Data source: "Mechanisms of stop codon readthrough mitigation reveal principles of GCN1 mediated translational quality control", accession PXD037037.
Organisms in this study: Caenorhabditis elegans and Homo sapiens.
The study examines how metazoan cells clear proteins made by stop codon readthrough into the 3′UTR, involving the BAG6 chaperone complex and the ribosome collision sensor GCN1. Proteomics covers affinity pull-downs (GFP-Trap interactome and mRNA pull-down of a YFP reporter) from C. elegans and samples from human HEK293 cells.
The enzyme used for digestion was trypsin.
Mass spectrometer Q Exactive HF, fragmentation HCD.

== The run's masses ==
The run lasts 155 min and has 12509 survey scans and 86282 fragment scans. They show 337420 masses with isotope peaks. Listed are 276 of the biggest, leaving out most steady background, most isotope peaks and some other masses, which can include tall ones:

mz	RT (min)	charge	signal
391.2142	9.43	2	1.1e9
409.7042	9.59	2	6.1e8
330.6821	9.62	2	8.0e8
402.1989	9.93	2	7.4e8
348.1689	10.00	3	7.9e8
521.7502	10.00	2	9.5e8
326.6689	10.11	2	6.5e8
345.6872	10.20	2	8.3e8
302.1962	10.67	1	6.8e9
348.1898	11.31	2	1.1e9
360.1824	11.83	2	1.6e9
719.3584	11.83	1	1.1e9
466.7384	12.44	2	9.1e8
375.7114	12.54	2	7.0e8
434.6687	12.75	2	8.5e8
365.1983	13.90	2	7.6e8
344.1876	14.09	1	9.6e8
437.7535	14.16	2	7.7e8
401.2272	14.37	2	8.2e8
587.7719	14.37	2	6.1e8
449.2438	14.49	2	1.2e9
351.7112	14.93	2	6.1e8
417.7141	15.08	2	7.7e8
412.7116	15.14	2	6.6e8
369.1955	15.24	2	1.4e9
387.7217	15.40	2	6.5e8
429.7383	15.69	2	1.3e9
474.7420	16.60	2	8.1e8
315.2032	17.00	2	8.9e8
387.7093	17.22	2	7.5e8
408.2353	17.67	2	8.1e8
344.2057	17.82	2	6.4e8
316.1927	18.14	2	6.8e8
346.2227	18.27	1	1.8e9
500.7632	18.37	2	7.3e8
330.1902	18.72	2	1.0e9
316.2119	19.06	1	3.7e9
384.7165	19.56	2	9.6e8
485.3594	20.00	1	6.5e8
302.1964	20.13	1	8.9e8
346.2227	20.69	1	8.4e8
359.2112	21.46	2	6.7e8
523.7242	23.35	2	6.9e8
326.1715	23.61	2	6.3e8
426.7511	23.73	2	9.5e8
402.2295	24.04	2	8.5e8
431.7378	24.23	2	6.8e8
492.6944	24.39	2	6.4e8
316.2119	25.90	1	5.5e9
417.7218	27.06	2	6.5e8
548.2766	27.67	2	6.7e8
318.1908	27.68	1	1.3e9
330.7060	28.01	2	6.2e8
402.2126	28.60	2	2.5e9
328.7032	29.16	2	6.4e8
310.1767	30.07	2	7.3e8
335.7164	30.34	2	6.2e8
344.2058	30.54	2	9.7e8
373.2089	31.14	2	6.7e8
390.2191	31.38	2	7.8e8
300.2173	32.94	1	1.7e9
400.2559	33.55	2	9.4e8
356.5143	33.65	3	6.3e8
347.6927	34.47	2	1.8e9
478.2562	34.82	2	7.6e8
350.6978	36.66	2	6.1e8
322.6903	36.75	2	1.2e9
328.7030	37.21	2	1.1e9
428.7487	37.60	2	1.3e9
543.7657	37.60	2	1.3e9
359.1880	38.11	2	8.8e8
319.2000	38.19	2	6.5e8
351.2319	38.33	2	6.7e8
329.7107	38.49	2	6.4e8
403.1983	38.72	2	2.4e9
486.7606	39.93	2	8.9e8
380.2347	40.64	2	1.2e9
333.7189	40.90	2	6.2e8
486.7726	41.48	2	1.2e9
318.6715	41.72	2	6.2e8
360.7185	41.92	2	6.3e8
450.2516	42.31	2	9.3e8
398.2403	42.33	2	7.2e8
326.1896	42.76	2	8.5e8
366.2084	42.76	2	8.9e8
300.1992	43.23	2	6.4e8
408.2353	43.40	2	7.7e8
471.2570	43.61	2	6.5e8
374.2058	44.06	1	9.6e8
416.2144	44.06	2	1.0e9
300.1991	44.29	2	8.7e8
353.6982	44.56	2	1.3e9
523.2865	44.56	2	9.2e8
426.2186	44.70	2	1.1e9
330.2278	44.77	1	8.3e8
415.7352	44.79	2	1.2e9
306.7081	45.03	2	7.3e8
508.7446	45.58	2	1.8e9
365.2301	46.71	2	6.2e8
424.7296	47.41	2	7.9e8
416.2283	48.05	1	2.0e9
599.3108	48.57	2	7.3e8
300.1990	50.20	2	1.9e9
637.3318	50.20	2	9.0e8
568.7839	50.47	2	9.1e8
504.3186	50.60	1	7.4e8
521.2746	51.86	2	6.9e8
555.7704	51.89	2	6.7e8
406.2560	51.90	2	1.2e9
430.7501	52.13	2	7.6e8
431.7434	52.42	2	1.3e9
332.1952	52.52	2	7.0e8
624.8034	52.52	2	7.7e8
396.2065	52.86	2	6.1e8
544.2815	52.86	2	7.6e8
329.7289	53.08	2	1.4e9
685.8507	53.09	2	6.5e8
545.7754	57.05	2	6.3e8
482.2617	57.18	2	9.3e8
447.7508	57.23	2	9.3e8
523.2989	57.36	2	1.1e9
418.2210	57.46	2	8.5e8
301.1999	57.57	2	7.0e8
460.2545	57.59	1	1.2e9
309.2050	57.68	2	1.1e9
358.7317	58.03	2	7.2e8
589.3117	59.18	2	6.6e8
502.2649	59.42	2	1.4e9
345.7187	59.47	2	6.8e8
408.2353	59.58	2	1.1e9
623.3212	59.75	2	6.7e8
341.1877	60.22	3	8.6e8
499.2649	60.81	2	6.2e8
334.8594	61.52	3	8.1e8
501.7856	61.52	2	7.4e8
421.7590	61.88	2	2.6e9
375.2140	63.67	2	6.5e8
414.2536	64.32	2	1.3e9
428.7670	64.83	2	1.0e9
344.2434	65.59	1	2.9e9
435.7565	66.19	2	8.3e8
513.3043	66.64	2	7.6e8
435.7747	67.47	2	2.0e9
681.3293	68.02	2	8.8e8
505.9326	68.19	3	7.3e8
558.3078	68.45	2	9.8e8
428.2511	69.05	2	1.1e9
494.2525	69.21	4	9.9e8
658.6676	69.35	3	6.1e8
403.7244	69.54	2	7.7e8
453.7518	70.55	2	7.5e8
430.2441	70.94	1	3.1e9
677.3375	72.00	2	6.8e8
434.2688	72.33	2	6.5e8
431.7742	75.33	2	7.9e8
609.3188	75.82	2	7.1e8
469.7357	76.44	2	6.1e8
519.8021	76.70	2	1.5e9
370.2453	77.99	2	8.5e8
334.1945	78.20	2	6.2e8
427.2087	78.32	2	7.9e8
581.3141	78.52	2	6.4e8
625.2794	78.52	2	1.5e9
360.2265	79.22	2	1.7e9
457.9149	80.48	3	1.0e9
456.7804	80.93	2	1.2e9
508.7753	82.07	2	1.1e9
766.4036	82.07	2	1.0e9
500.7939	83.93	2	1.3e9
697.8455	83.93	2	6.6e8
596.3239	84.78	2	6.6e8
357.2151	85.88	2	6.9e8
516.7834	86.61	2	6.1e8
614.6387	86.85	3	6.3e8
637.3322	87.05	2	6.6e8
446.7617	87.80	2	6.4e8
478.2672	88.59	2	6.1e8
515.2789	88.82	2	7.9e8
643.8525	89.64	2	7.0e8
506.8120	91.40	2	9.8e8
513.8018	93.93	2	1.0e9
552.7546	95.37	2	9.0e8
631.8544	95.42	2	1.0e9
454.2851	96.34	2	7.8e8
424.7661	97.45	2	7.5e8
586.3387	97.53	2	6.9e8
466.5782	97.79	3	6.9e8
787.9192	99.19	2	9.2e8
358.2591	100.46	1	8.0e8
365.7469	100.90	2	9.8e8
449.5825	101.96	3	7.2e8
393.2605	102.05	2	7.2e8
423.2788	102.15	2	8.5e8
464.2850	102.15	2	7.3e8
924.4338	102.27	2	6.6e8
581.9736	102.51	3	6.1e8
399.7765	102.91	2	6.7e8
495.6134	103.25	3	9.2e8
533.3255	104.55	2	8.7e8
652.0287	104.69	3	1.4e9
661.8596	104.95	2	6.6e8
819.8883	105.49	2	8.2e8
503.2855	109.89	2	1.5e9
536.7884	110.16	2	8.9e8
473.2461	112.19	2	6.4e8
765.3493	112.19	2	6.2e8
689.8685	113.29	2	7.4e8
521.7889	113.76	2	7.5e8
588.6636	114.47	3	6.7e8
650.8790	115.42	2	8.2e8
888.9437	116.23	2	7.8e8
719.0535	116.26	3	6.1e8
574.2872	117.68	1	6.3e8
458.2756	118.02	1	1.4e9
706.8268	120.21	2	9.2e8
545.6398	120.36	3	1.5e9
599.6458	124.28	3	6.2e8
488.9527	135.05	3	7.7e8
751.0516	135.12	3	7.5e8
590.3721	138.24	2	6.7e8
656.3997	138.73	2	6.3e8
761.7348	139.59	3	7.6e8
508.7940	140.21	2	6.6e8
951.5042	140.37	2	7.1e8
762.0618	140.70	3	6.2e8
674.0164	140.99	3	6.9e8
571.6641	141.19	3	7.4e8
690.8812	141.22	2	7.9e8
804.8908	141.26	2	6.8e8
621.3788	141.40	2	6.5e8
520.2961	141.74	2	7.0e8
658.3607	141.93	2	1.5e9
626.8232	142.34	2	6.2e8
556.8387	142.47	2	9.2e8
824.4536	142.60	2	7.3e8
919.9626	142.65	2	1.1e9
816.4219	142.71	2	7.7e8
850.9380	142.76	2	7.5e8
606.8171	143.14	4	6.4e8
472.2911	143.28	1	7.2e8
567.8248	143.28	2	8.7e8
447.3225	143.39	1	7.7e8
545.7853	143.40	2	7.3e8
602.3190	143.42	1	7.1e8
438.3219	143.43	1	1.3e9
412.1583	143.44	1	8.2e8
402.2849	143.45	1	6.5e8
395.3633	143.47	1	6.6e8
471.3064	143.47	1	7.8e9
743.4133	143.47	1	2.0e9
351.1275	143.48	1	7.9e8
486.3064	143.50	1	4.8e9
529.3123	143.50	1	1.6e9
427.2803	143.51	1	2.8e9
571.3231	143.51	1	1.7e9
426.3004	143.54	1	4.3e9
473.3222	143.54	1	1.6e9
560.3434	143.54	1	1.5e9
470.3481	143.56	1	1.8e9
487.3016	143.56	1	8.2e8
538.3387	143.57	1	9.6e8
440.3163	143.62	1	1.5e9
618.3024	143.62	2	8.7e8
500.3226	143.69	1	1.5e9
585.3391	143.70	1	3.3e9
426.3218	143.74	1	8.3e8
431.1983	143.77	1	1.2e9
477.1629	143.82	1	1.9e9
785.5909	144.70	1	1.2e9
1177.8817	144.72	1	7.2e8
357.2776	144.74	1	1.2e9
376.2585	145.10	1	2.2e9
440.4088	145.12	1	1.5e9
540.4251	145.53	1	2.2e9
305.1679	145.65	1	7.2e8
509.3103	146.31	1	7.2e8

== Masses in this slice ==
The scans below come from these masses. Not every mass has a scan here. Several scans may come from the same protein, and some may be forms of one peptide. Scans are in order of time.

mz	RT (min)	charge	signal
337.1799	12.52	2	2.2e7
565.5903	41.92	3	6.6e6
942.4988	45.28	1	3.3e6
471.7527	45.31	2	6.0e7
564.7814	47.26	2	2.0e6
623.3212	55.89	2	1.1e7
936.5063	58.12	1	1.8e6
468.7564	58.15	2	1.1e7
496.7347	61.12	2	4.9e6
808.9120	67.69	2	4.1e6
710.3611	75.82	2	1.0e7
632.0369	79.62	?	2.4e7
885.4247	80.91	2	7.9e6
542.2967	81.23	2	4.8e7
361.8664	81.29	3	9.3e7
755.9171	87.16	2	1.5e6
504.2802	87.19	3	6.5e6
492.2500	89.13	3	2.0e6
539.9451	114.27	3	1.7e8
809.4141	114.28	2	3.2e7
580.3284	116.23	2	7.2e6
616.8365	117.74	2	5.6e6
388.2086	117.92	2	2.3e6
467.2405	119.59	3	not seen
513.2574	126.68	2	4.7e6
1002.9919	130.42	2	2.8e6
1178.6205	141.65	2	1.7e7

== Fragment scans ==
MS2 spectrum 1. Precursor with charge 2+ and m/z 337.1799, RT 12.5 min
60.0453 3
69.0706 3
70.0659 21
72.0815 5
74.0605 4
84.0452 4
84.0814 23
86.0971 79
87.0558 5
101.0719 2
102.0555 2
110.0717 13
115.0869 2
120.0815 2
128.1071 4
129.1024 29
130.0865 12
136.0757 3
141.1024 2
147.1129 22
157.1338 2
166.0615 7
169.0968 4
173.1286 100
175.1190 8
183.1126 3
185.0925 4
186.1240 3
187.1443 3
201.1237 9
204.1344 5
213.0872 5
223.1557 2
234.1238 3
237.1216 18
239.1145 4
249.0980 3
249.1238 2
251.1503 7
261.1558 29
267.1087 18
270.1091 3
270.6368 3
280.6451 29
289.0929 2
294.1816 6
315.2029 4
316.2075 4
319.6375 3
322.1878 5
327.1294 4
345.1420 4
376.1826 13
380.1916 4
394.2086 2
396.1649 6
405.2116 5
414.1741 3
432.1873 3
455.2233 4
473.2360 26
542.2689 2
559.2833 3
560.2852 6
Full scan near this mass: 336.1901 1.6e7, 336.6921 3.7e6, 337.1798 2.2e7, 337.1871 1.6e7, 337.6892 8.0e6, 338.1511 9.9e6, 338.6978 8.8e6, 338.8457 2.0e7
Explained peaks: none made
Proposed peptide: unassigned

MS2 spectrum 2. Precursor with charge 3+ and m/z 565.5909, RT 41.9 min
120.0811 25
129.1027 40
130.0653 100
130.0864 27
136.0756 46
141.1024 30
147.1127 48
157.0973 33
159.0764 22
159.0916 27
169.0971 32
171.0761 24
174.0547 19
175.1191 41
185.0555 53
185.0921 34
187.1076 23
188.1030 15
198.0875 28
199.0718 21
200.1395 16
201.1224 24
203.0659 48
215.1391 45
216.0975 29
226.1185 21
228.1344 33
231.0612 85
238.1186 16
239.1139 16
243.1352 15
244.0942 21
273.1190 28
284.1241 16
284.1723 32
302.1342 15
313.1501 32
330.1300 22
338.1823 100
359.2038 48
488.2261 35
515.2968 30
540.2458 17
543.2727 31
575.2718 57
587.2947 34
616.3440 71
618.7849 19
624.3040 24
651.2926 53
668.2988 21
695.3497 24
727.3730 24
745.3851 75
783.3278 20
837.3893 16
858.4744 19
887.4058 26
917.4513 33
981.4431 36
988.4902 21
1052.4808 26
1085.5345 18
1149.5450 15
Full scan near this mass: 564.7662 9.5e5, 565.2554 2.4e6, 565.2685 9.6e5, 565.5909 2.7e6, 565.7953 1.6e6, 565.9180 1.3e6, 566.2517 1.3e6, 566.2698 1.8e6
Explained peaks: 147.1127 -> y1; 284.1723 -> y2; 488.2261 -> y4; 651.2926 -> y5; 837.3893 -> y7; 981.4431 -> y9; 1052.4808 -> y10; 1149.5450 -> y11; 575.2718 -> y11^2; 618.7849 -> y12^2; 231.0612 -> b2; 330.1300 -> b3; 129.1027 -> y1-18; 130.0864 -> y1-17; 587.2947 -> y5-64; 917.4513 -> y9-64; 988.4902 -> y10-64; 1085.5345 -> y11-64; 543.2727 -> y11-64^2; 203.0659 -> a2; 302.1342 -> a3; 198.0875 -> internal AGS-18; 216.0975 -> internal AGS; 226.1185 -> internal PAG; 313.1501 -> internal QSP; 136.0756 -> immonium Y
Proposed peptide: DDVQSPAGSSVYGM(+15.99)HK isolated at M+1 (very strong)
Source protein: Pyrroline-5-carboxylate reductase (pycr-1, Q21544)

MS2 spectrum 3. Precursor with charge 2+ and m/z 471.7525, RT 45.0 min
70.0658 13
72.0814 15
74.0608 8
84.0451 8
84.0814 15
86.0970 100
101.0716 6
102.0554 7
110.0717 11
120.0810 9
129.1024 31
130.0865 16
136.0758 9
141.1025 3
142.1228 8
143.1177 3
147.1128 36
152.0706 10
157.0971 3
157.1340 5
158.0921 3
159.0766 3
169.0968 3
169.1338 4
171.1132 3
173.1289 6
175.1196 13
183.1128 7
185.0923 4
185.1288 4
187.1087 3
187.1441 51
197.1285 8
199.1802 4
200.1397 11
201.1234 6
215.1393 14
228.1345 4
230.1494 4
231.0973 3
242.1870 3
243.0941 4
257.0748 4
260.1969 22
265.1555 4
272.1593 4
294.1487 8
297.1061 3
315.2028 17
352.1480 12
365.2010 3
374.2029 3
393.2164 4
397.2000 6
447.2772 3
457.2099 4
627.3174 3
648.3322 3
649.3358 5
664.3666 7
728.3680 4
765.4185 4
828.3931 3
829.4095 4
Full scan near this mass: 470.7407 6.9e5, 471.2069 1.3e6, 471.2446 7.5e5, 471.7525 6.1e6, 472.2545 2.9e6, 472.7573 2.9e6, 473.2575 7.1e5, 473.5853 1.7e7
Explained peaks: 147.1128 -> y1; 294.1487 -> y2; 457.2099 -> y3; 627.3174 -> y5; 728.3680 -> y6; 829.4095 -> y7; 215.1393 -> b2; 129.1024 -> y1-18; 130.0865 -> y1-17; 230.1494 -> y2-64; 393.2164 -> y3-64; 664.3666 -> y6-64; 765.4185 -> y7-64; 197.1285 -> b2-18; 187.1441 -> a2; 143.1177 -> internal GL-28; 159.0766 -> internal TG; 171.1132 -> internal GL; 272.1593 -> internal TGL; 74.0608 -> immonium T; 84.0814 -> immonium K-17; 86.0970 -> immonium L/I; 136.0758 -> immonium Y
Proposed peptide: ITTGLYM(+15.99)K (very strong)
Source protein: CUB_2 domain-containing protein (B0024.4, Q17420)

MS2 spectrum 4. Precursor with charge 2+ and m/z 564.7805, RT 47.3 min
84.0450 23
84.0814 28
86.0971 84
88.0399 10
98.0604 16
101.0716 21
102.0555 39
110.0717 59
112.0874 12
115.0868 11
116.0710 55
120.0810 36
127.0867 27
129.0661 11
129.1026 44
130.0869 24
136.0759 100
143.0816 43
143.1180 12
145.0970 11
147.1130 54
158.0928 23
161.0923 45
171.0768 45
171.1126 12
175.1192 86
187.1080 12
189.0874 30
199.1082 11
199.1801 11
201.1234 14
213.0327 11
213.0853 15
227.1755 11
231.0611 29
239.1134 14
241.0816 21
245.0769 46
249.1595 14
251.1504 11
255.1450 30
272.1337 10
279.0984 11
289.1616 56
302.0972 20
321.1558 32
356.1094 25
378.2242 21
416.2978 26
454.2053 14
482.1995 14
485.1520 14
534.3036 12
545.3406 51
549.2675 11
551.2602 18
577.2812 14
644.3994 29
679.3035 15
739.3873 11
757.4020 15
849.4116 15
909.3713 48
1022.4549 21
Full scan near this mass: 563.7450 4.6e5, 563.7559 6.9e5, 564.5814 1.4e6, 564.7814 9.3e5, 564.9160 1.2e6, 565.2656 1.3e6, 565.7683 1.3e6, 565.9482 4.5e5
Explained peaks: 147.1130 -> y1; 416.2978 -> y3; 545.3406 -> y4; 241.0816 -> b2; 356.1094 -> b3; 485.1520 -> b4; 129.1026 -> y1-18; 130.0869 -> y1-17; 378.2242 -> y6-18^2; 84.0450 -> a1; 213.0853 -> a2; 84.0814 -> immonium K-17; 86.0971 -> immonium L/I; 88.0399 -> immonium D; 101.0716 -> immonium Q; 102.0555 -> immonium E; 112.0874 -> immonium R-17
Proposed peptide: (-17.03)-QEDEVELRK (very strong)
Source protein: Amidase domain-containing protein (faah-3, O45089)

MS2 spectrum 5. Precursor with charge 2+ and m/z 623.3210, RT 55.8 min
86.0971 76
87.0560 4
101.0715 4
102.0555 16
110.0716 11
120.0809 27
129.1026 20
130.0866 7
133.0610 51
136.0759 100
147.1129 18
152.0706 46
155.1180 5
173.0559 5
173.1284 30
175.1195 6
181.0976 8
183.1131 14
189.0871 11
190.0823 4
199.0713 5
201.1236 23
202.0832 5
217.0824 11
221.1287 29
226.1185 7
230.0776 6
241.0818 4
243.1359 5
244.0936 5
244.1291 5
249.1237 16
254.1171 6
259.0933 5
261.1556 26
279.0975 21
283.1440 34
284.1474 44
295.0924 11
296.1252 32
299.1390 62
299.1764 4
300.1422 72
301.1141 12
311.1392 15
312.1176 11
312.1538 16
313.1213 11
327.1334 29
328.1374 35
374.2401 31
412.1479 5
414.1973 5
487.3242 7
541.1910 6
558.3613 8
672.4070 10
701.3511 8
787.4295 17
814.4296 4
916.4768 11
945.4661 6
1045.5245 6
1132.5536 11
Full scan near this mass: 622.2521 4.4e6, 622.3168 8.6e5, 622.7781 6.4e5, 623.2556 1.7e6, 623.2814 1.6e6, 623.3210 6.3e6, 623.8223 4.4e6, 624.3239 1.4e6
Explained peaks: 147.1129 -> y1; 261.1556 -> y2; 374.2401 -> y3; 487.3242 -> y4; 558.3613 -> y5; 672.4070 -> y6; 787.4295 -> y7; 916.4768 -> y8; 1045.5245 -> y9; 1132.5536 -> y10; 201.1236 -> b2; 129.1026 -> y1-18; 130.0866 -> y1-17; 244.1291 -> y2-17; 183.1131 -> b2-18; 312.1538 -> b3-18; 173.1284 -> a2; 301.1141 -> internal DNA; 414.1973 -> internal DNAI; 86.0971 -> immonium L/I; 87.0560 -> immonium N; 102.0555 -> immonium E
Proposed peptide: LSEEDNAILNK (very strong)
Source protein: Small ribosomal subunit protein eS8 (rps-8, P48156)

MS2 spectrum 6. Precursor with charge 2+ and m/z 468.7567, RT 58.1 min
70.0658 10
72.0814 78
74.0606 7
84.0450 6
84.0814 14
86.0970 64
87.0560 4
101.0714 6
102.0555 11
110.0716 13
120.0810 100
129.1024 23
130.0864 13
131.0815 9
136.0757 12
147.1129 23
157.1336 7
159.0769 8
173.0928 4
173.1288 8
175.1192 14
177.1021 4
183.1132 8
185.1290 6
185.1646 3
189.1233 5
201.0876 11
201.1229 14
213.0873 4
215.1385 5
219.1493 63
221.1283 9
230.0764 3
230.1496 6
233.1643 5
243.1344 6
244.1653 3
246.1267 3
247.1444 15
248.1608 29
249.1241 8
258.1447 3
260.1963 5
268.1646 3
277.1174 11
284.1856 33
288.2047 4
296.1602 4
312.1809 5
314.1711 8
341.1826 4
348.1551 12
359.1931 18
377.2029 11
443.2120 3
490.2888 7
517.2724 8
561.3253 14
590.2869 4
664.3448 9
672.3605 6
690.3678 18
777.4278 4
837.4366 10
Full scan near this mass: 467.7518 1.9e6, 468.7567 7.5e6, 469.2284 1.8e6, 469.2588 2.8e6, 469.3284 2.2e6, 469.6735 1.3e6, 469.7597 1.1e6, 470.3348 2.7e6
Explained peaks: 147.1129 -> y1; 248.1608 -> y2; 377.2029 -> y3; 490.2888 -> y4; 561.3253 -> y5; 690.3678 -> y6; 837.4366 -> y7; 247.1444 -> b2; 129.1024 -> y1-18; 130.0864 -> y1-17; 230.1496 -> y2-18; 359.1931 -> y3-18; 672.3605 -> y6-18; 219.1493 -> a2; 157.1336 -> internal AI-28; 173.0928 -> internal EA-28; 185.1290 -> internal AI; 201.0876 -> internal EA; 215.1385 -> internal IE-28; 243.1344 -> internal IE; 249.1241 -> internal FE-28; 277.1174 -> internal FE; 296.1602 -> internal EAI-18; 314.1711 -> internal EAI; 348.1551 -> internal FEA; 443.2120 -> internal EAIE; 72.0814 -> immonium V; 74.0606 -> immonium T; 84.0450 -> immonium E-18; 84.0814 -> immonium K-17; 86.0970 -> immonium L/I; 102.0555 -> immonium E; 120.0810 -> immonium F
Proposed peptide: VFEAIETK (very strong)
Source protein: GTP-binding protein (raga-1, Q22743)

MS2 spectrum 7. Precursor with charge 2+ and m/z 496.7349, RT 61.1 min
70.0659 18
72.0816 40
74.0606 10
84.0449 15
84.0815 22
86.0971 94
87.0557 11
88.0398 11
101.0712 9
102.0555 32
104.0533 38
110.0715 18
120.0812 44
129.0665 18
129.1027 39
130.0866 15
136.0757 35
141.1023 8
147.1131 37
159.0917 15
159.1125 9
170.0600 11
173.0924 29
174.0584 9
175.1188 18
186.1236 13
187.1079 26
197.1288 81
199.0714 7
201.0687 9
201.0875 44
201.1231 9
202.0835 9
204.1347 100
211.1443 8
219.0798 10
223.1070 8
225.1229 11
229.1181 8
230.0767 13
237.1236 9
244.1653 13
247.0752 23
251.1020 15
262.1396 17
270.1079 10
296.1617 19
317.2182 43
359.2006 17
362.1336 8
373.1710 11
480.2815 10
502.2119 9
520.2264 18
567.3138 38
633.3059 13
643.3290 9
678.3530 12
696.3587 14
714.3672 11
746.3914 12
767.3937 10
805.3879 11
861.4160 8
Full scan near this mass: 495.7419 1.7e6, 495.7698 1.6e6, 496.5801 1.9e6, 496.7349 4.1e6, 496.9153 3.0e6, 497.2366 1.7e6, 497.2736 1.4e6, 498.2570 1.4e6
Explained peaks: 147.1131 -> y1; 262.1396 -> y2; 520.2264 -> y4; 633.3059 -> y5; 746.3914 -> y6; 861.4160 -> y7; 247.0752 -> b2; 129.1027 -> y1-18; 130.0866 -> y1-17; 373.1710 -> y3-18; 502.2119 -> y4-18; 219.0798 -> a2; 84.0449 -> immonium E-18; 84.0815 -> immonium K-17; 86.0971 -> immonium L/I; 88.0398 -> immonium D; 102.0555 -> immonium E; 104.0533 -> immonium M
Proposed peptide: MDLIEEDK (very strong)
Source protein: GTP-binding protein (raga-1, Q22743)

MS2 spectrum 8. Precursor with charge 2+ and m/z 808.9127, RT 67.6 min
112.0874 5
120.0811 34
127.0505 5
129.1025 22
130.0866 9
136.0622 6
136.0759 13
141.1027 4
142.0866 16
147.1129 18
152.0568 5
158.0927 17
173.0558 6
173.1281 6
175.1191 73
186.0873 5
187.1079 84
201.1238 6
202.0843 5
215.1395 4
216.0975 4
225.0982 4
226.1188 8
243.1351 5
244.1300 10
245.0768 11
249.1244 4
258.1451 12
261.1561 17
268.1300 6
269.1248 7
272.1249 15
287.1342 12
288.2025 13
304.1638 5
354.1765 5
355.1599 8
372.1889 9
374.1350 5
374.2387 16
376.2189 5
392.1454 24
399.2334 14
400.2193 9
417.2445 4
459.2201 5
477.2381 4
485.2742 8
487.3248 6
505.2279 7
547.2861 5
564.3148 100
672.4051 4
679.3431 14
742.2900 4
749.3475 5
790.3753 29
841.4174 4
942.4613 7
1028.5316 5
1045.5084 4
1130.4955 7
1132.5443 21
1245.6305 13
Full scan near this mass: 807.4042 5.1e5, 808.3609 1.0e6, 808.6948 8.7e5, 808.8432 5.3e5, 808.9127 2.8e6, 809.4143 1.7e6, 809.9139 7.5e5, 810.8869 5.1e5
Relative to scan 5, the neutral mass is about 371.18 Da heavier. Recurring here: scan 5's y1, y2, y3, y4, y6, y9 and y10.
Explained peaks: 147.1129 -> y1; 261.1561 -> y2; 374.2387 -> y3; 487.3248 -> y4; 672.4051 -> y6; 1045.5084 -> y9; 1132.5443 -> y10; 1245.6305 -> y11; 186.0873 -> b2; 372.1889 -> b3; 485.2742 -> b4; 1130.4955 -> b10; 129.1025 -> y1-18; 130.0866 -> y1-17; 244.1300 -> y2-17; 354.1765 -> b3-18; 355.1599 -> b3-17; 158.0927 -> a2
Proposed peptide: NAK(+58.01)LSEEDNAILNK (moderate)
Source protein: Small ribosomal subunit protein eS8 (rps-8, P48156), if the peptide is right

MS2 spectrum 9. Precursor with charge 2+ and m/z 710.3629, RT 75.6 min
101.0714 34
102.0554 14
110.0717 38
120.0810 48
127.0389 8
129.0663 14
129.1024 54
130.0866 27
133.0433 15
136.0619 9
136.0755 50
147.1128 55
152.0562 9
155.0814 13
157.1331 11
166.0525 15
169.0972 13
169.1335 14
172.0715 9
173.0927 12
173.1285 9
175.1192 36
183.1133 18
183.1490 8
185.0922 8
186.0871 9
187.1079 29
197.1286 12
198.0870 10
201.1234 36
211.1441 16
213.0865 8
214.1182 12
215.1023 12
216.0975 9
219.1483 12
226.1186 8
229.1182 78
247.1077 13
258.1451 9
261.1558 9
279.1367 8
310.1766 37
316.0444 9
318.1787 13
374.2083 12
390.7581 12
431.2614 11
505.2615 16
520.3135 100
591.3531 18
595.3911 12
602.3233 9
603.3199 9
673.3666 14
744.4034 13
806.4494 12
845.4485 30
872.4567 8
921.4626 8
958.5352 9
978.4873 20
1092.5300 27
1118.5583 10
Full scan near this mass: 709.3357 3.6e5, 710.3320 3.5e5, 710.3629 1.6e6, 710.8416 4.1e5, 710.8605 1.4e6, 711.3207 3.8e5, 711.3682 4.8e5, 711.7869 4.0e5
Explained peaks: 147.1128 -> y1; 310.1766 -> y2; 520.3135 -> y4; 591.3531 -> y5; 806.4494 -> y7; 921.4626 -> y8; 978.4873 -> y9; 1092.5300 -> y10; 229.1182 -> b2; 129.1024 -> y1-18; 130.0866 -> y1-17; 201.1234 -> a2; 374.2083 -> internal PLY; 136.0755 -> immonium Y
Proposed peptide: IDVNGDNTAPLYK (very strong)
Source protein: Glutathione peroxidase 2 (gpx-2, O62327)

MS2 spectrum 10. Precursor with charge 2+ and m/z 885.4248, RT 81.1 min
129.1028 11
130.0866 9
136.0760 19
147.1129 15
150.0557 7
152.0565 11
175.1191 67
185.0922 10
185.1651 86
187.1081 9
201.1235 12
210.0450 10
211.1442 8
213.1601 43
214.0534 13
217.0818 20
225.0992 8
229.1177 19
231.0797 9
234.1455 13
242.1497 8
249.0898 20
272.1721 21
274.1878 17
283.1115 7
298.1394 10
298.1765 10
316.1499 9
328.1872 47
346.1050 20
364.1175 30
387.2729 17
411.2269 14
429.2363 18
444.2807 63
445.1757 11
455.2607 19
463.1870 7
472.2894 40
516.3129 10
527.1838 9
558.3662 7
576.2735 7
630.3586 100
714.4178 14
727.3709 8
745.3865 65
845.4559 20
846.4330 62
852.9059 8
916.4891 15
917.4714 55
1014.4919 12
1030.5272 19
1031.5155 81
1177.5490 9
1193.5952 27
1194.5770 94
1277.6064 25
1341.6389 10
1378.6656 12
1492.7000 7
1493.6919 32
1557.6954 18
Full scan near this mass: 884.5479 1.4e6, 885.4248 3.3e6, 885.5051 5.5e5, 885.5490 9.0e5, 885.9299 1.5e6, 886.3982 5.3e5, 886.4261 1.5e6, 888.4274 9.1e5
Explained peaks: 175.1191 -> y1; 274.1878 -> y2; 387.2729 -> y3; 516.3129 -> y4; 630.3586 -> y5; 745.3865 -> y6; 846.4330 -> y7; 917.4714 -> y8; 1031.5155 -> y9; 1194.5770 -> y10; 1557.6954 -> y13; 213.1601 -> b2; 328.1872 -> b3; 429.2363 -> b4; 576.2735 -> b5; 727.3709 -> y6-18; 1014.4919 -> y9-17; 1177.5490 -> y10-17; 1378.6656 -> y12-64; 1493.6919 -> y13-64; 411.2269 -> b4-18; 185.1651 -> a2; 217.0818 -> internal DT; 231.0797 -> internal TM(+15.99)-18; 249.0898 -> internal TM(+15.99); 298.1394 -> internal VDT-18; 316.1499 -> internal VDT; 346.1050 -> internal DTM(+15.99)-18; 364.1175 -> internal DTM(+15.99); 463.1870 -> internal VDTM(+15.99); 527.1838 -> internal DTM(+15.99)Y; 136.0760 -> immonium Y
Proposed peptide: IVDTM(+15.99)YNATN(+0.98)NELVR (very strong)
Source protein: Small ribosomal subunit protein eS8 (rps-8, P48156)

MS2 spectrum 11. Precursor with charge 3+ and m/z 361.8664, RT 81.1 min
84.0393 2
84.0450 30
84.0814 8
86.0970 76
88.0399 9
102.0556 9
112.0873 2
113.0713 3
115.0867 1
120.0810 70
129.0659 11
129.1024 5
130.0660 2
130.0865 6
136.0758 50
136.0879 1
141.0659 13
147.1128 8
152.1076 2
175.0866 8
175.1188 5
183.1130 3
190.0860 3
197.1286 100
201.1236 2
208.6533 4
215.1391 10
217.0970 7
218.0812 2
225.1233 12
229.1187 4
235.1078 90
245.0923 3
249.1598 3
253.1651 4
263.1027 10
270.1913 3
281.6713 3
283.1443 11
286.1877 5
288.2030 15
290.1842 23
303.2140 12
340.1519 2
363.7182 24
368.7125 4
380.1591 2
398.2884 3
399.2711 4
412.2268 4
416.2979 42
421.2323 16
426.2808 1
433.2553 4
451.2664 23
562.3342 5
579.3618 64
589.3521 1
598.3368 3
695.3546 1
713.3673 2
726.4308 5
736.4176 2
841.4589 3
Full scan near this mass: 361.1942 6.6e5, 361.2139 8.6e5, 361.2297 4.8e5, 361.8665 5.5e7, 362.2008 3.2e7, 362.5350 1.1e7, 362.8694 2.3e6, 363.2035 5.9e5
Explained peaks: 147.1128 -> y1; 303.2140 -> y2; 416.2979 -> y3; 208.6533 -> y3^2; 579.3618 -> y4; 290.1842 -> y4^2; 726.4308 -> y5; 363.7182 -> y5^2; 841.4589 -> y6; 421.2323 -> y6^2; 129.1024 -> y1-18; 130.0865 -> y1-17; 286.1877 -> y2-17; 398.2884 -> y3-18; 399.2711 -> y3-17; 562.3342 -> y4-17; 281.6713 -> y4-17^2; 412.2268 -> y6-18^2; 225.1233 -> b2-18; 340.1519 -> b3-18; 102.0556 -> a1; 215.1391 -> a2; 201.1236 -> internal LD-28; 229.1187 -> internal LD; 235.1078 -> internal DF-28; 263.1027 -> internal DF; 270.1913 -> internal LR; 433.2553 -> internal YLR; 84.0450 -> immonium E-18; 84.0814 -> immonium K-17; 86.0970 -> immonium L/I; 88.0399 -> immonium D; 112.0873 -> immonium R-17; 120.0810 -> immonium F; 136.0758 -> immonium Y
Proposed peptide: ELDFYLRK (very strong)
Source protein: Small ribosomal subunit protein eS8 (rps-8, P48156)

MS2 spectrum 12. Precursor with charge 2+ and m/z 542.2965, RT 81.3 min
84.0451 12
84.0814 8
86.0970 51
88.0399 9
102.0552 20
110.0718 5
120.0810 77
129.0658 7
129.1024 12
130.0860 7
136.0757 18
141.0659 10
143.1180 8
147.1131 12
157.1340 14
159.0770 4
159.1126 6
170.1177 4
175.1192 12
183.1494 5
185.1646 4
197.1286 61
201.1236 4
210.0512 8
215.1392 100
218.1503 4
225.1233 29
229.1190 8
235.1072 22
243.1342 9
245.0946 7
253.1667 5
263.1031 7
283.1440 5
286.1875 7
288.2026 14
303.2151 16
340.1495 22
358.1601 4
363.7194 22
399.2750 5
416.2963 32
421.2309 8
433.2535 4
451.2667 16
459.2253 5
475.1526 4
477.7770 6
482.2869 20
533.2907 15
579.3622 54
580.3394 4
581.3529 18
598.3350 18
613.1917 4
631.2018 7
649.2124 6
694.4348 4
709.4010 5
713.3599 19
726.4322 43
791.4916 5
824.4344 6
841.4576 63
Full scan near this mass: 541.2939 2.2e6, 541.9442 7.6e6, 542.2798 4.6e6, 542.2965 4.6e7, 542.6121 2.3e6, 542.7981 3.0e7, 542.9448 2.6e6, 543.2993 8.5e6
The same neutral mass as scan 11, in a different charge state and at about the same time. The peaks in common include that scan's y1, y2, y3, y4, y5, y5^2, y6 and y6^2.
Explained peaks: 147.1131 -> y1; 303.2151 -> y2; 416.2963 -> y3; 579.3622 -> y4; 726.4322 -> y5; 363.7194 -> y5^2; 841.4576 -> y6; 421.2309 -> y6^2; 477.7770 -> y7^2; 243.1342 -> b2; 358.1601 -> b3; 129.1024 -> y1-18; 130.0860 -> y1-17; 286.1875 -> y2-17; 399.2750 -> y3-17; 709.4010 -> y5-17; 824.4344 -> y6-17; 225.1233 -> b2-18; 340.1495 -> b3-18; 102.0552 -> a1; 215.1392 -> a2; 533.2907 -> p-18^2; 201.1236 -> internal LD-28; 229.1190 -> internal LD; 235.1072 -> internal DF-28; 263.1031 -> internal DF; 433.2535 -> internal YLR; 84.0451 -> immonium E-18; 84.0814 -> immonium K-17; 86.0970 -> immonium L/I; 88.0399 -> immonium D; 120.0810 -> immonium F; 136.0757 -> immonium Y
Proposed peptide: ELDFYLRK (very strong)
Source protein: Small ribosomal subunit protein eS8 (rps-8, P48156)

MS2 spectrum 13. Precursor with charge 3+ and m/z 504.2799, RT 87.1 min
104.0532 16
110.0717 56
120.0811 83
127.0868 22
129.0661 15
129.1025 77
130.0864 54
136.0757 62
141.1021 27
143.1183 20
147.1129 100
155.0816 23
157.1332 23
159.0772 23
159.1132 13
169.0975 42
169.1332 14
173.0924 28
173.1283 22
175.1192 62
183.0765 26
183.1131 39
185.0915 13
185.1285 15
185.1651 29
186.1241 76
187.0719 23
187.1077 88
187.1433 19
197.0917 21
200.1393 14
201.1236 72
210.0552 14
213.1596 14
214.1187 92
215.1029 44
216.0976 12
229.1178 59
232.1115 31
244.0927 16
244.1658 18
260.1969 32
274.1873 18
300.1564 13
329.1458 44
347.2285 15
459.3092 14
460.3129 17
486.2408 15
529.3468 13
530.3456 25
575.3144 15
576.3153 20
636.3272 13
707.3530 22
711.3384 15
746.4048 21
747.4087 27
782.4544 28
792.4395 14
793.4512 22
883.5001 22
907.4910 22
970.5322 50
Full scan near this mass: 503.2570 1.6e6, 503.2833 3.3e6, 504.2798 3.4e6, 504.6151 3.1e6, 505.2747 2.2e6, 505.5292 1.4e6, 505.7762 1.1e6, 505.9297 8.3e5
Explained peaks: 147.1129 -> y1; 260.1969 -> y2; 187.1433 -> y3^2; 782.4544 -> y7; 883.5001 -> y8; 970.5322 -> y9; 229.1178 -> b2; 129.1025 -> y1-18; 130.0864 -> y1-17; 201.1236 -> a2; 329.1458 -> internal DVN; 110.0717 -> immonium H
Proposed peptide: LDVNVSTGTNHLLK (very strong)
Source protein: DNA primase small subunit (pri-1, P34471)

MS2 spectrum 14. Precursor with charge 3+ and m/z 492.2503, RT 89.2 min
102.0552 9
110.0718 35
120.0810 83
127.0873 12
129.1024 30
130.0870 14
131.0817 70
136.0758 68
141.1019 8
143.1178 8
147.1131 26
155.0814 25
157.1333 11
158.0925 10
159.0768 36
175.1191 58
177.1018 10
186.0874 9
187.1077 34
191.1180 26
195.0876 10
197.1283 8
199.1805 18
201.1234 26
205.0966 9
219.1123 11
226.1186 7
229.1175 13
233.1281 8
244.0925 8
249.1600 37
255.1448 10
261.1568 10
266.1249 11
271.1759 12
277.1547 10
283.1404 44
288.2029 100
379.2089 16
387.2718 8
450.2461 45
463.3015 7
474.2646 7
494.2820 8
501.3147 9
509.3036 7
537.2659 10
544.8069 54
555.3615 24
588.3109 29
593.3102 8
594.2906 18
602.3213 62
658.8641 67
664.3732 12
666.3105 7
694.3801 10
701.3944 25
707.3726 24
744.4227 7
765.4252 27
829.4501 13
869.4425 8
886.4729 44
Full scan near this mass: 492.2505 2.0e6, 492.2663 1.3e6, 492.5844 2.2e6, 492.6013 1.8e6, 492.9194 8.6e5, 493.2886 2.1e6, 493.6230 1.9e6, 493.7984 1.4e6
Explained peaks: 147.1131 -> y1; 537.2659 -> y4; 666.3105 -> y5; 195.0876 -> b2; 266.1249 -> b3; 379.2089 -> b4; 450.2461 -> b5; 129.1024 -> y1-18; 130.0870 -> y1-17; 102.0552 -> immonium E; 110.0718 -> immonium H; 120.0810 -> immonium F; 136.0758 -> immonium Y
Proposed peptide: HGALAPYVENFEK (very strong)
Source protein: DNA primase small subunit (pri-1, P34471)

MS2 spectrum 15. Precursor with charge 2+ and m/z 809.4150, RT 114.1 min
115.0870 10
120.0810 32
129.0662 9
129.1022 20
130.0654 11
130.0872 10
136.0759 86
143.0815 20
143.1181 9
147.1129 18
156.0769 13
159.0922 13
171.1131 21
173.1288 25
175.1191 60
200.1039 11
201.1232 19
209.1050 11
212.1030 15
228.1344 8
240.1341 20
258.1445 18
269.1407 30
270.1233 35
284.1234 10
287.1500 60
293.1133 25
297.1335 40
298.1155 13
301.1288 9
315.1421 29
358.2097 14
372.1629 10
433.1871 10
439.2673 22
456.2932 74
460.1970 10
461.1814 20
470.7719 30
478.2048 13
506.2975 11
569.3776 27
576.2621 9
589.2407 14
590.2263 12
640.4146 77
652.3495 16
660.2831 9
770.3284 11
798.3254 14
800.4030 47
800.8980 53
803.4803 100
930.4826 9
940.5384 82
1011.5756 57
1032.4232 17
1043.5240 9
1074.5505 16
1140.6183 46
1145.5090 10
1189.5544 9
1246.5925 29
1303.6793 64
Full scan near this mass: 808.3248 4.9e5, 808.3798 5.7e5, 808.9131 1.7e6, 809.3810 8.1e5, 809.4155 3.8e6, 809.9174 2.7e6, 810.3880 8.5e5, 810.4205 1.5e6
Explained peaks: 175.1191 -> y1; 456.2932 -> y4; 569.3776 -> y5; 640.4146 -> y6; 803.4803 -> y7; 940.5384 -> y8; 470.7719 -> y8^2; 1011.5756 -> y9; 1140.6183 -> y10; 1303.6793 -> y11; 652.3495 -> y11^2; 315.1421 -> b2; 478.2048 -> b3; 439.2673 -> y4-17; 297.1335 -> b2-18; 298.1155 -> b2-17; 460.1970 -> b3-18; 461.1814 -> b3-17; 589.2407 -> b4-18; 590.2263 -> b4-17; 660.2831 -> b5-18; 798.3254 -> b6-17; 1032.4232 -> b8-17; 1145.5090 -> b9-17; 287.1500 -> a2; 800.4030 -> p-18^2; 800.8980 -> p-17^2; 209.1050 -> internal AH; 293.1133 -> internal YE; 301.1288 -> internal HY; 136.0759 -> immonium Y; 159.0922 -> immonium W
Proposed peptide: QWYEAHYALPLAR (very strong)
Source protein: Small ribosomal subunit protein eS8 (rps-8, P48156)

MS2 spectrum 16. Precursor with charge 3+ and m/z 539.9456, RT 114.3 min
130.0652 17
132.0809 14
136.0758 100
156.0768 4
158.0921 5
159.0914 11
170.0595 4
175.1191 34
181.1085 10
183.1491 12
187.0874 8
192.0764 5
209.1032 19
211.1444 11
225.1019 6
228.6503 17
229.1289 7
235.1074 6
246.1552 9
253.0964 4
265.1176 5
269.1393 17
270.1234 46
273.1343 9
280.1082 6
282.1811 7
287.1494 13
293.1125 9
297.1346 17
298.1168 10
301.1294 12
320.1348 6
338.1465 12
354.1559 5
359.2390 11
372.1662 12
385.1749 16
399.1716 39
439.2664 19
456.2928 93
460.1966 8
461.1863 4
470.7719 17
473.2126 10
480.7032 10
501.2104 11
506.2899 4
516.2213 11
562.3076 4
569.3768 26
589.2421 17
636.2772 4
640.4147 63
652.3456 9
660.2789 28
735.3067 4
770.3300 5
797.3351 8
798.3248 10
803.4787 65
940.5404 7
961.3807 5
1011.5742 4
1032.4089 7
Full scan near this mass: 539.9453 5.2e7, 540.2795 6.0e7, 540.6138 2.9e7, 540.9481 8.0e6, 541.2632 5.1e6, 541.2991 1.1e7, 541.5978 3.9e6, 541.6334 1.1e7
The same neutral mass as scan 15, in a different charge state and at about the same time. Shared peaks include that scan's y4, y5, y6, y7, y8, y8^2, y9 and y11^2.
Explained peaks: 175.1191 -> y1; 246.1552 -> y2; 359.2390 -> y3; 456.2928 -> y4; 228.6503 -> y4^2; 569.3768 -> y5; 640.4147 -> y6; 803.4787 -> y7; 940.5404 -> y8; 470.7719 -> y8^2; 1011.5742 -> y9; 506.2899 -> y9^2; 652.3456 -> y11^2; 158.0921 -> y1-17; 229.1289 -> y2-17; 439.2664 -> y4-17; 297.1346 -> b2-18; 298.1168 -> b2-17; 460.1966 -> b3-18; 461.1863 -> b3-17; 589.2421 -> b4-18; 660.2789 -> b5-18; 797.3351 -> b6-18; 798.3248 -> b6-17; 399.1716 -> b6-18^2; 961.3807 -> b7-17; 480.7032 -> b7-18^2; 516.2213 -> b8-18^2; 287.1494 -> a2; 181.1085 -> internal AH-28; 183.1491 -> internal LP-28; 209.1032 -> internal AH; 211.1444 -> internal LP; 235.1074 -> internal YA; 265.1176 -> internal YE-28; 273.1343 -> internal HY-28; 282.1811 -> internal ALP; 293.1125 -> internal YE; 301.1294 -> internal HY; 320.1348 -> internal EAH-18; 338.1465 -> internal EAH; 372.1662 -> internal AHY; 501.2104 -> internal YEAH; 136.0758 -> immonium Y; 159.0914 -> immonium W
Proposed peptide: QWYEAHYALPLAR (very strong)
Source protein: Small ribosomal subunit protein eS8 (rps-8, P48156)

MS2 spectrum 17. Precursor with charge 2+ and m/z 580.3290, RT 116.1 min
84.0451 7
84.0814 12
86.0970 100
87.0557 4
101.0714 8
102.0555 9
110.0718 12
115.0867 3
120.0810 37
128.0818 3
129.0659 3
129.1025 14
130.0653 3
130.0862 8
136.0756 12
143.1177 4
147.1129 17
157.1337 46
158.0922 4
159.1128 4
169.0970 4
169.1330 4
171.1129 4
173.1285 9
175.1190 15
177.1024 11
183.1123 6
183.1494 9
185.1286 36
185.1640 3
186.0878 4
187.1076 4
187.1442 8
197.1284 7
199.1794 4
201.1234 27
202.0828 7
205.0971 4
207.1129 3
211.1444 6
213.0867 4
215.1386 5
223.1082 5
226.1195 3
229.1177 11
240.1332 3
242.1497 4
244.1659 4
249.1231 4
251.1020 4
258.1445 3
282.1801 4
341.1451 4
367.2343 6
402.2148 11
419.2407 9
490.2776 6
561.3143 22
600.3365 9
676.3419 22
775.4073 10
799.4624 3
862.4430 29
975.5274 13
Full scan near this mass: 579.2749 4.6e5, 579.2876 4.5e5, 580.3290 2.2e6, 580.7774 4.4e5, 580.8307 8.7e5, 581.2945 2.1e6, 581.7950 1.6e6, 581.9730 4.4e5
Explained peaks: 175.1190 -> y1; 419.2407 -> y3; 490.2776 -> y4; 561.3143 -> y5; 676.3419 -> y6; 775.4073 -> y7; 862.4430 -> y8; 975.5274 -> y9; 185.1286 -> b2; 158.0922 -> y1-17; 402.2148 -> y3-17; 367.2343 -> b4-18; 157.1337 -> a2; 159.1128 -> internal SV-28; 169.0970 -> internal AP; 173.1285 -> internal IS-28; 183.1123 -> internal IS-18; 187.1076 -> internal SV; 201.1234 -> internal IS; 240.1332 -> internal AAP; 86.0970 -> immonium L/I; 120.0810 -> immonium F
Proposed peptide: AIISVDAAPFR (very strong)
Source protein: Small ribosomal subunit protein eS8 (rps-8, P48156)

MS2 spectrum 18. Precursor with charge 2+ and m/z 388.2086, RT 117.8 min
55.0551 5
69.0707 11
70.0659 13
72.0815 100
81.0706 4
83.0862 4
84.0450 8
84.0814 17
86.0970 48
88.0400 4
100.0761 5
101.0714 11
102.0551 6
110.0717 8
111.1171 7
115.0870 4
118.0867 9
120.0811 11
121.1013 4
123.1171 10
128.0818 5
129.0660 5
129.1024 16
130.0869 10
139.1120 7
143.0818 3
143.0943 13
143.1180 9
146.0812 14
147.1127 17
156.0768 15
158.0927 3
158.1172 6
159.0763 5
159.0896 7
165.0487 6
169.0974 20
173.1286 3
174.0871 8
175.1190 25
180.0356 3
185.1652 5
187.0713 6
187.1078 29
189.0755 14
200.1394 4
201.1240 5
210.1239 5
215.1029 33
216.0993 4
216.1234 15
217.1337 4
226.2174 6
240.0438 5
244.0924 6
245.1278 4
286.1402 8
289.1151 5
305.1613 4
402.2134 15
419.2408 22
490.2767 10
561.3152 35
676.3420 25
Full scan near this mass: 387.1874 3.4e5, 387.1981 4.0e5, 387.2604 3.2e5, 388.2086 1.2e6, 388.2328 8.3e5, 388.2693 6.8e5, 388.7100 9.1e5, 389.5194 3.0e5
Compared with scan 17, the neutral mass is about 384.24 Da lighter. Shared peaks include scan 17's y1, y3, y4, y5 and y6.
Explained peaks: 175.1190 -> y1; 419.2408 -> y3; 490.2767 -> y4; 561.3152 -> y5; 676.3420 -> y6; 215.1029 -> b2; 286.1402 -> b3; 158.0927 -> y1-17; 305.1613 -> y2-17; 402.2134 -> y3-17; 187.1078 -> a2; 115.0870 -> internal AA-28; 143.0818 -> internal AA; 159.0763 -> internal DA-28; 169.0974 -> internal AP; 187.0713 -> internal DA; 217.1337 -> internal PF-28; 245.1278 -> internal PF; 70.0659 -> immonium P; 72.0815 -> immonium V; 88.0400 -> immonium D; 120.0811 -> immonium F
Proposed peptide: VDAAPFR (very strong)
Source protein: Small ribosomal subunit protein eS8 (rps-8, P48156)

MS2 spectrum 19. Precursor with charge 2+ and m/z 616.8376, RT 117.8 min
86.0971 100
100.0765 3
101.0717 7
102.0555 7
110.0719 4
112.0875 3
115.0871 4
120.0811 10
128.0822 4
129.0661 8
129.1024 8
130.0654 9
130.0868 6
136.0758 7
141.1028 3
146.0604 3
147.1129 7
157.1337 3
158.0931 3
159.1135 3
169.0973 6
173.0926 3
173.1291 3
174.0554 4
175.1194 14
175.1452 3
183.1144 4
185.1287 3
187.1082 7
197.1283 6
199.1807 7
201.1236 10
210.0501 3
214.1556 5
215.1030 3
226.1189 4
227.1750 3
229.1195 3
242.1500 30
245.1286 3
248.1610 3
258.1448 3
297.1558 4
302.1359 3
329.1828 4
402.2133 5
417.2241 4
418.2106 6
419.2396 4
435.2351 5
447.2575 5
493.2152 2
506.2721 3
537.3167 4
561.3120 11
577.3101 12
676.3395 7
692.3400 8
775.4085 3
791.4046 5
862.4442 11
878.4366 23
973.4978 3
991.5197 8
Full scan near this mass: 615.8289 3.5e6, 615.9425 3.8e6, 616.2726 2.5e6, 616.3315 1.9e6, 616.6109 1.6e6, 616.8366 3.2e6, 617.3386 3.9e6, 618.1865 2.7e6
Explained peaks: 175.1194 -> y1; 435.2351 -> y3; 506.2721 -> y4; 577.3101 -> y5; 692.3400 -> y6; 791.4046 -> y7; 878.4366 -> y8; 991.5197 -> y9; 129.0661 -> b2; 242.1500 -> b3; 158.0931 -> y1-17; 417.2241 -> y3-18; 418.2106 -> y3-17; 101.0717 -> a2; 214.1556 -> a3; 157.1337 -> internal AI-28; 159.1135 -> internal SV-28; 169.0973 -> internal SV-18; 173.1291 -> internal IS-28; 183.1144 -> internal IS-18; 185.1287 -> internal AI; 187.1082 -> internal SV; 199.1807 -> internal II-28; 201.1236 -> internal IS; 215.1030 -> internal VD; 227.1750 -> internal II; 302.1359 -> internal SVD; 86.0971 -> immonium L/I; 112.0875 -> immonium R-17; 120.0811 -> immonium F
Proposed peptide: GAIISVDAAP(+15.99)FR (moderate)
Source protein: Small ribosomal subunit protein eS8 (rps-8, P48156), if the peptide is right

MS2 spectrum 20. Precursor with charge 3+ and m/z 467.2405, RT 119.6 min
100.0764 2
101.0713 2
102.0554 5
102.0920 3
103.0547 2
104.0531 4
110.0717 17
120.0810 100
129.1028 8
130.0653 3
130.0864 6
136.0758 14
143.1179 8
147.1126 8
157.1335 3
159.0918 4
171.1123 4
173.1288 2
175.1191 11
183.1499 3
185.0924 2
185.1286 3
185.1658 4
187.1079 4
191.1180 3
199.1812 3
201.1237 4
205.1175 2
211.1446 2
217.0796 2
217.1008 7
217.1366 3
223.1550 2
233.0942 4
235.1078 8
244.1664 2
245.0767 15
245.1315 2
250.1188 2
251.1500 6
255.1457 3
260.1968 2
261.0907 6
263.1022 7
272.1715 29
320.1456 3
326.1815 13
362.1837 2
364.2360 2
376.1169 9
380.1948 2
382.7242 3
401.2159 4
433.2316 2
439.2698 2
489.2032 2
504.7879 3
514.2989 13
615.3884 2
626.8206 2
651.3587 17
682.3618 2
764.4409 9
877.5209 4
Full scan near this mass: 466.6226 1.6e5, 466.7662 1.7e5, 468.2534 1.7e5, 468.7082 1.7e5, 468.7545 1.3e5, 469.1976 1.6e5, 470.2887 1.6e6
Explained peaks: 175.1191 -> y1; 272.1715 -> y2; 401.2159 -> y3; 514.2989 -> y4; 651.3587 -> y5; 326.1815 -> y5^2; 764.4409 -> y6; 382.7242 -> y6^2; 877.5209 -> y7; 439.2698 -> y7^2; 504.7879 -> y8^2; 626.8206 -> y10^2; 263.1022 -> b2; 255.1457 -> y2-17; 235.1078 -> a2; 217.0796 -> internal DE-28; 217.1366 -> internal ML-28; 223.1550 -> internal LH-28; 233.0942 -> internal EM-28; 245.0767 -> internal DE; 245.1315 -> internal ML; 251.1500 -> internal LH; 261.0907 -> internal EM; 362.1837 -> internal HLE-18; 364.2360 -> internal LLH; 376.1169 -> internal DEM; 380.1948 -> internal HLE; 489.2032 -> internal DEML; 102.0554 -> immonium E; 104.0531 -> immonium M; 110.0717 -> immonium H; 120.0810 -> immonium F
Proposed peptide: FDEMLLHLEPR (very strong)
Source protein: Uncharacterized protein C45G9.5 (C45G9.5, Q09278)

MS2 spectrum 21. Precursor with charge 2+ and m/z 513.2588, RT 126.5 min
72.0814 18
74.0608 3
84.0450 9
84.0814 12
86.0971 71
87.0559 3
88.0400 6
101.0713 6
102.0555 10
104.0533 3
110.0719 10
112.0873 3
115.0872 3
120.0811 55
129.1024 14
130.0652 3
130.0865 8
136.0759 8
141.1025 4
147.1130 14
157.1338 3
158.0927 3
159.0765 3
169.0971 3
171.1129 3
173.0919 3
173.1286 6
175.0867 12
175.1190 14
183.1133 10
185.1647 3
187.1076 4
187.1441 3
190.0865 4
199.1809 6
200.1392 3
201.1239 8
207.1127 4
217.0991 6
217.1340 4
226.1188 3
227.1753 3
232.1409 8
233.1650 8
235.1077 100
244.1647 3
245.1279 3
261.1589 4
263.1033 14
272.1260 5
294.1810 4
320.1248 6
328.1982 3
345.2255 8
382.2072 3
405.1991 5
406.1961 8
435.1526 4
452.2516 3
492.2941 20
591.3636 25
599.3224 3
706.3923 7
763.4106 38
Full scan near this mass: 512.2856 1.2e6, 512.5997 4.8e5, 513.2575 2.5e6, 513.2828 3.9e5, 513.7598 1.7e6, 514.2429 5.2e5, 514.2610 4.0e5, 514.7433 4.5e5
Explained peaks: 175.1190 -> y1; 232.1409 -> y2; 345.2255 -> y3; 492.2941 -> y4; 591.3636 -> y5; 706.3923 -> y6; 763.4106 -> y7; 382.2072 -> y7^2; 263.1033 -> b2; 320.1248 -> b3; 435.1526 -> b4; 158.0927 -> y1-17; 328.1982 -> y3-17; 88.0400 -> a1; 235.1077 -> a2; 171.1129 -> internal LG; 233.1650 -> internal FL-28; 261.1589 -> internal FL; 272.1260 -> internal GDV; 72.0814 -> immonium V; 86.0971 -> immonium L/I; 112.0873 -> immonium R-17; 120.0811 -> immonium F
Proposed peptide: DFGDVFLGR (very strong)
Source protein: COP9 signalosome complex subunit 3 (csn-3, Q9N425)

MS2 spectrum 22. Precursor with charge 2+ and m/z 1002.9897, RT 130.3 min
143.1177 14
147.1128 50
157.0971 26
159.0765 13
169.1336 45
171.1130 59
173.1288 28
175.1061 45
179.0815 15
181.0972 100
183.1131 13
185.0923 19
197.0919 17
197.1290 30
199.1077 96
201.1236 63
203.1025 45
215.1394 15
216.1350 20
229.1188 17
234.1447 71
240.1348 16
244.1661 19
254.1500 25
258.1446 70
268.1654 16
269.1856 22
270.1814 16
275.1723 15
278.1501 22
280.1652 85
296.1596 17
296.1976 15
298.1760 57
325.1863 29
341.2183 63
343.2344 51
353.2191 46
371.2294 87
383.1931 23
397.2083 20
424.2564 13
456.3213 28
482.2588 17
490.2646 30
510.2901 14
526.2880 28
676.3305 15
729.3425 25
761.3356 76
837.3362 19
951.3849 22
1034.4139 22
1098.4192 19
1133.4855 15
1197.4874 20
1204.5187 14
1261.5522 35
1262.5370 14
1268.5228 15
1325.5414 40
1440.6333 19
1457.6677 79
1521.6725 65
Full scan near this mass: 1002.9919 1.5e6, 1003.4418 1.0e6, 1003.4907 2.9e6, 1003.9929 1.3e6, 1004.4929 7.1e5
Explained peaks: none made
Proposed peptide: unknown

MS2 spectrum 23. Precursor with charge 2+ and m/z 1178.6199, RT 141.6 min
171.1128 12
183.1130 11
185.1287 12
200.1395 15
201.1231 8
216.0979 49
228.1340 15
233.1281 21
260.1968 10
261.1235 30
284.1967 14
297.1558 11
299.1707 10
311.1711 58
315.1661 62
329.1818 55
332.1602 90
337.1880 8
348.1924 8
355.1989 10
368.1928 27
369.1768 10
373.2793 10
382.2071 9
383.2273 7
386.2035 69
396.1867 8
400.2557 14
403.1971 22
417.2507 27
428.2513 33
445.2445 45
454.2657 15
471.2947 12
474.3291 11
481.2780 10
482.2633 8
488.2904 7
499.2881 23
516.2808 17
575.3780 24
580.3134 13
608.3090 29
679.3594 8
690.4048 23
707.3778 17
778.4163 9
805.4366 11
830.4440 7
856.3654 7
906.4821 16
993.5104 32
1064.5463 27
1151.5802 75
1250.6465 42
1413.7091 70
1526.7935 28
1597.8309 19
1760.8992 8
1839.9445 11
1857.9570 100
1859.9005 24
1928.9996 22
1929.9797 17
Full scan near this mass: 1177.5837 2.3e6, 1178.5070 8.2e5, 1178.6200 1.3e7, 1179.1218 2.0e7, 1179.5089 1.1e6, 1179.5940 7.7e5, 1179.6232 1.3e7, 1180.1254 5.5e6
Explained peaks: 260.1968 -> y2; 373.2793 -> y3; 474.3291 -> y4; 575.3780 -> y5; 690.4048 -> y6; 805.4366 -> y7; 906.4821 -> y8; 993.5104 -> y9; 1064.5463 -> y10; 1151.5802 -> y11; 1250.6465 -> y12; 1413.7091 -> y13; 1526.7935 -> y14; 1597.8309 -> y15; 1760.8992 -> y16; 1857.9570 -> y17; 1928.9996 -> y18; 201.1231 -> b2; 329.1818 -> b3; 428.2513 -> b4; 499.2881 -> b5; 830.4440 -> b8; 1839.9445 -> y17-18; 183.1130 -> b2-18; 311.1711 -> b3-18; 481.2780 -> b5-18; 482.2633 -> b5-17; 400.2557 -> a4; 471.2947 -> a5; 171.1128 -> internal VA; 185.1287 -> internal AI; 200.1395 -> internal QV-28; 216.0979 -> internal SQ; 228.1340 -> internal QV; 233.1281 -> internal PY-28; 261.1235 -> internal PY; 297.1558 -> internal SQV-18; 299.1707 -> internal QVA; 315.1661 -> internal SQV; 332.1602 -> internal APY; 348.1924 -> internal YAI; 386.2035 -> internal SQVA; 403.1971 -> internal APYA; 445.2445 -> internal PYAI; 608.3090 -> internal PYAIY; 707.3778 -> internal PYAIYV
Proposed peptide: ISQVAPYAIYVSASTDDTTLLK (very strong)
Source protein: CUB_2 domain-containing protein (B0024.4, Q17420)

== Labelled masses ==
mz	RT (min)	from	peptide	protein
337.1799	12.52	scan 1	not assigned	-
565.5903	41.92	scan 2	DDVQSPAGSSVYGM(+15.99)HK isolated at M+1	pycr-1
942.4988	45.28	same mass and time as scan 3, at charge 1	ITTGLYM(+15.99)K	CUB_2 domain-containing protein (Q17420)
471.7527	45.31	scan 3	ITTGLYM(+15.99)K	CUB_2 domain-containing protein (Q17420)
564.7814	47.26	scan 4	(-17.03)-QEDEVELRK	faah-3
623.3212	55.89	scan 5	LSEEDNAILNK	rps-8
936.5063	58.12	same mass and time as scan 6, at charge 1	VFEAIETK	raga-1
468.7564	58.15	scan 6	VFEAIETK	raga-1
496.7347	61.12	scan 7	MDLIEEDK	raga-1
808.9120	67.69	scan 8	NAK(+58.01)LSEEDNAILNK (uncertain)	rps-8, if the peptide is right
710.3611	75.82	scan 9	IDVNGDNTAPLYK	gpx-2
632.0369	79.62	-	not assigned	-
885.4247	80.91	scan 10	IVDTM(+15.99)YNATN(+0.98)NELVR	rps-8
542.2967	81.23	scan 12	ELDFYLRK	rps-8
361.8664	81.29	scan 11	ELDFYLRK	rps-8
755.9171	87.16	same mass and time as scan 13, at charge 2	LDVNVSTGTNHLLK	pri-1
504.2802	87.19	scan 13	LDVNVSTGTNHLLK	pri-1
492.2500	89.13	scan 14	HGALAPYVENFEK	pri-1
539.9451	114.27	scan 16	QWYEAHYALPLAR	rps-8
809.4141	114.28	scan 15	QWYEAHYALPLAR	rps-8
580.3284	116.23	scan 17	AIISVDAAPFR	rps-8
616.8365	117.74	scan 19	GAIISVDAAP(+15.99)FR (uncertain)	rps-8, if the peptide is right
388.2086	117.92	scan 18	VDAAPFR	rps-8
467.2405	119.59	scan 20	FDEMLLHLEPR	C45G9.5
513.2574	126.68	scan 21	DFGDVFLGR	csn-3
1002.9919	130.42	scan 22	not assigned	-
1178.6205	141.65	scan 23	ISQVAPYAIYVSASTDDTTLLK	CUB_2 domain-containing protein (Q17420)

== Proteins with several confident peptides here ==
- Scans 3 and 23: 2 peptides of CUB_2 domain-containing protein (B0024.4, Q17420). These scans cover residues 32-53 and 249-256 of its 390 residues.
- Scans 5, 10, 11, 12, 15, 16, 17 and 18: 6 peptides of Small ribosomal subunit protein eS8 (rps-8, P48156). These scans cover residues 78-92, 100-123, 129-139 and 194-201 of its 208 residues. Scans 8 and 19 may belong here too.
- Scans 6 and 7: 2 peptides of GTP-binding protein (raga-1, Q22743). These scans cover residues 126-133 and 304-311 of its 312 residues.
- Scans 13 and 14: 2 peptides of DNA primase small subunit (pri-1, P34471). These scans cover residues 314-327 and 391-403 of its 410 residues.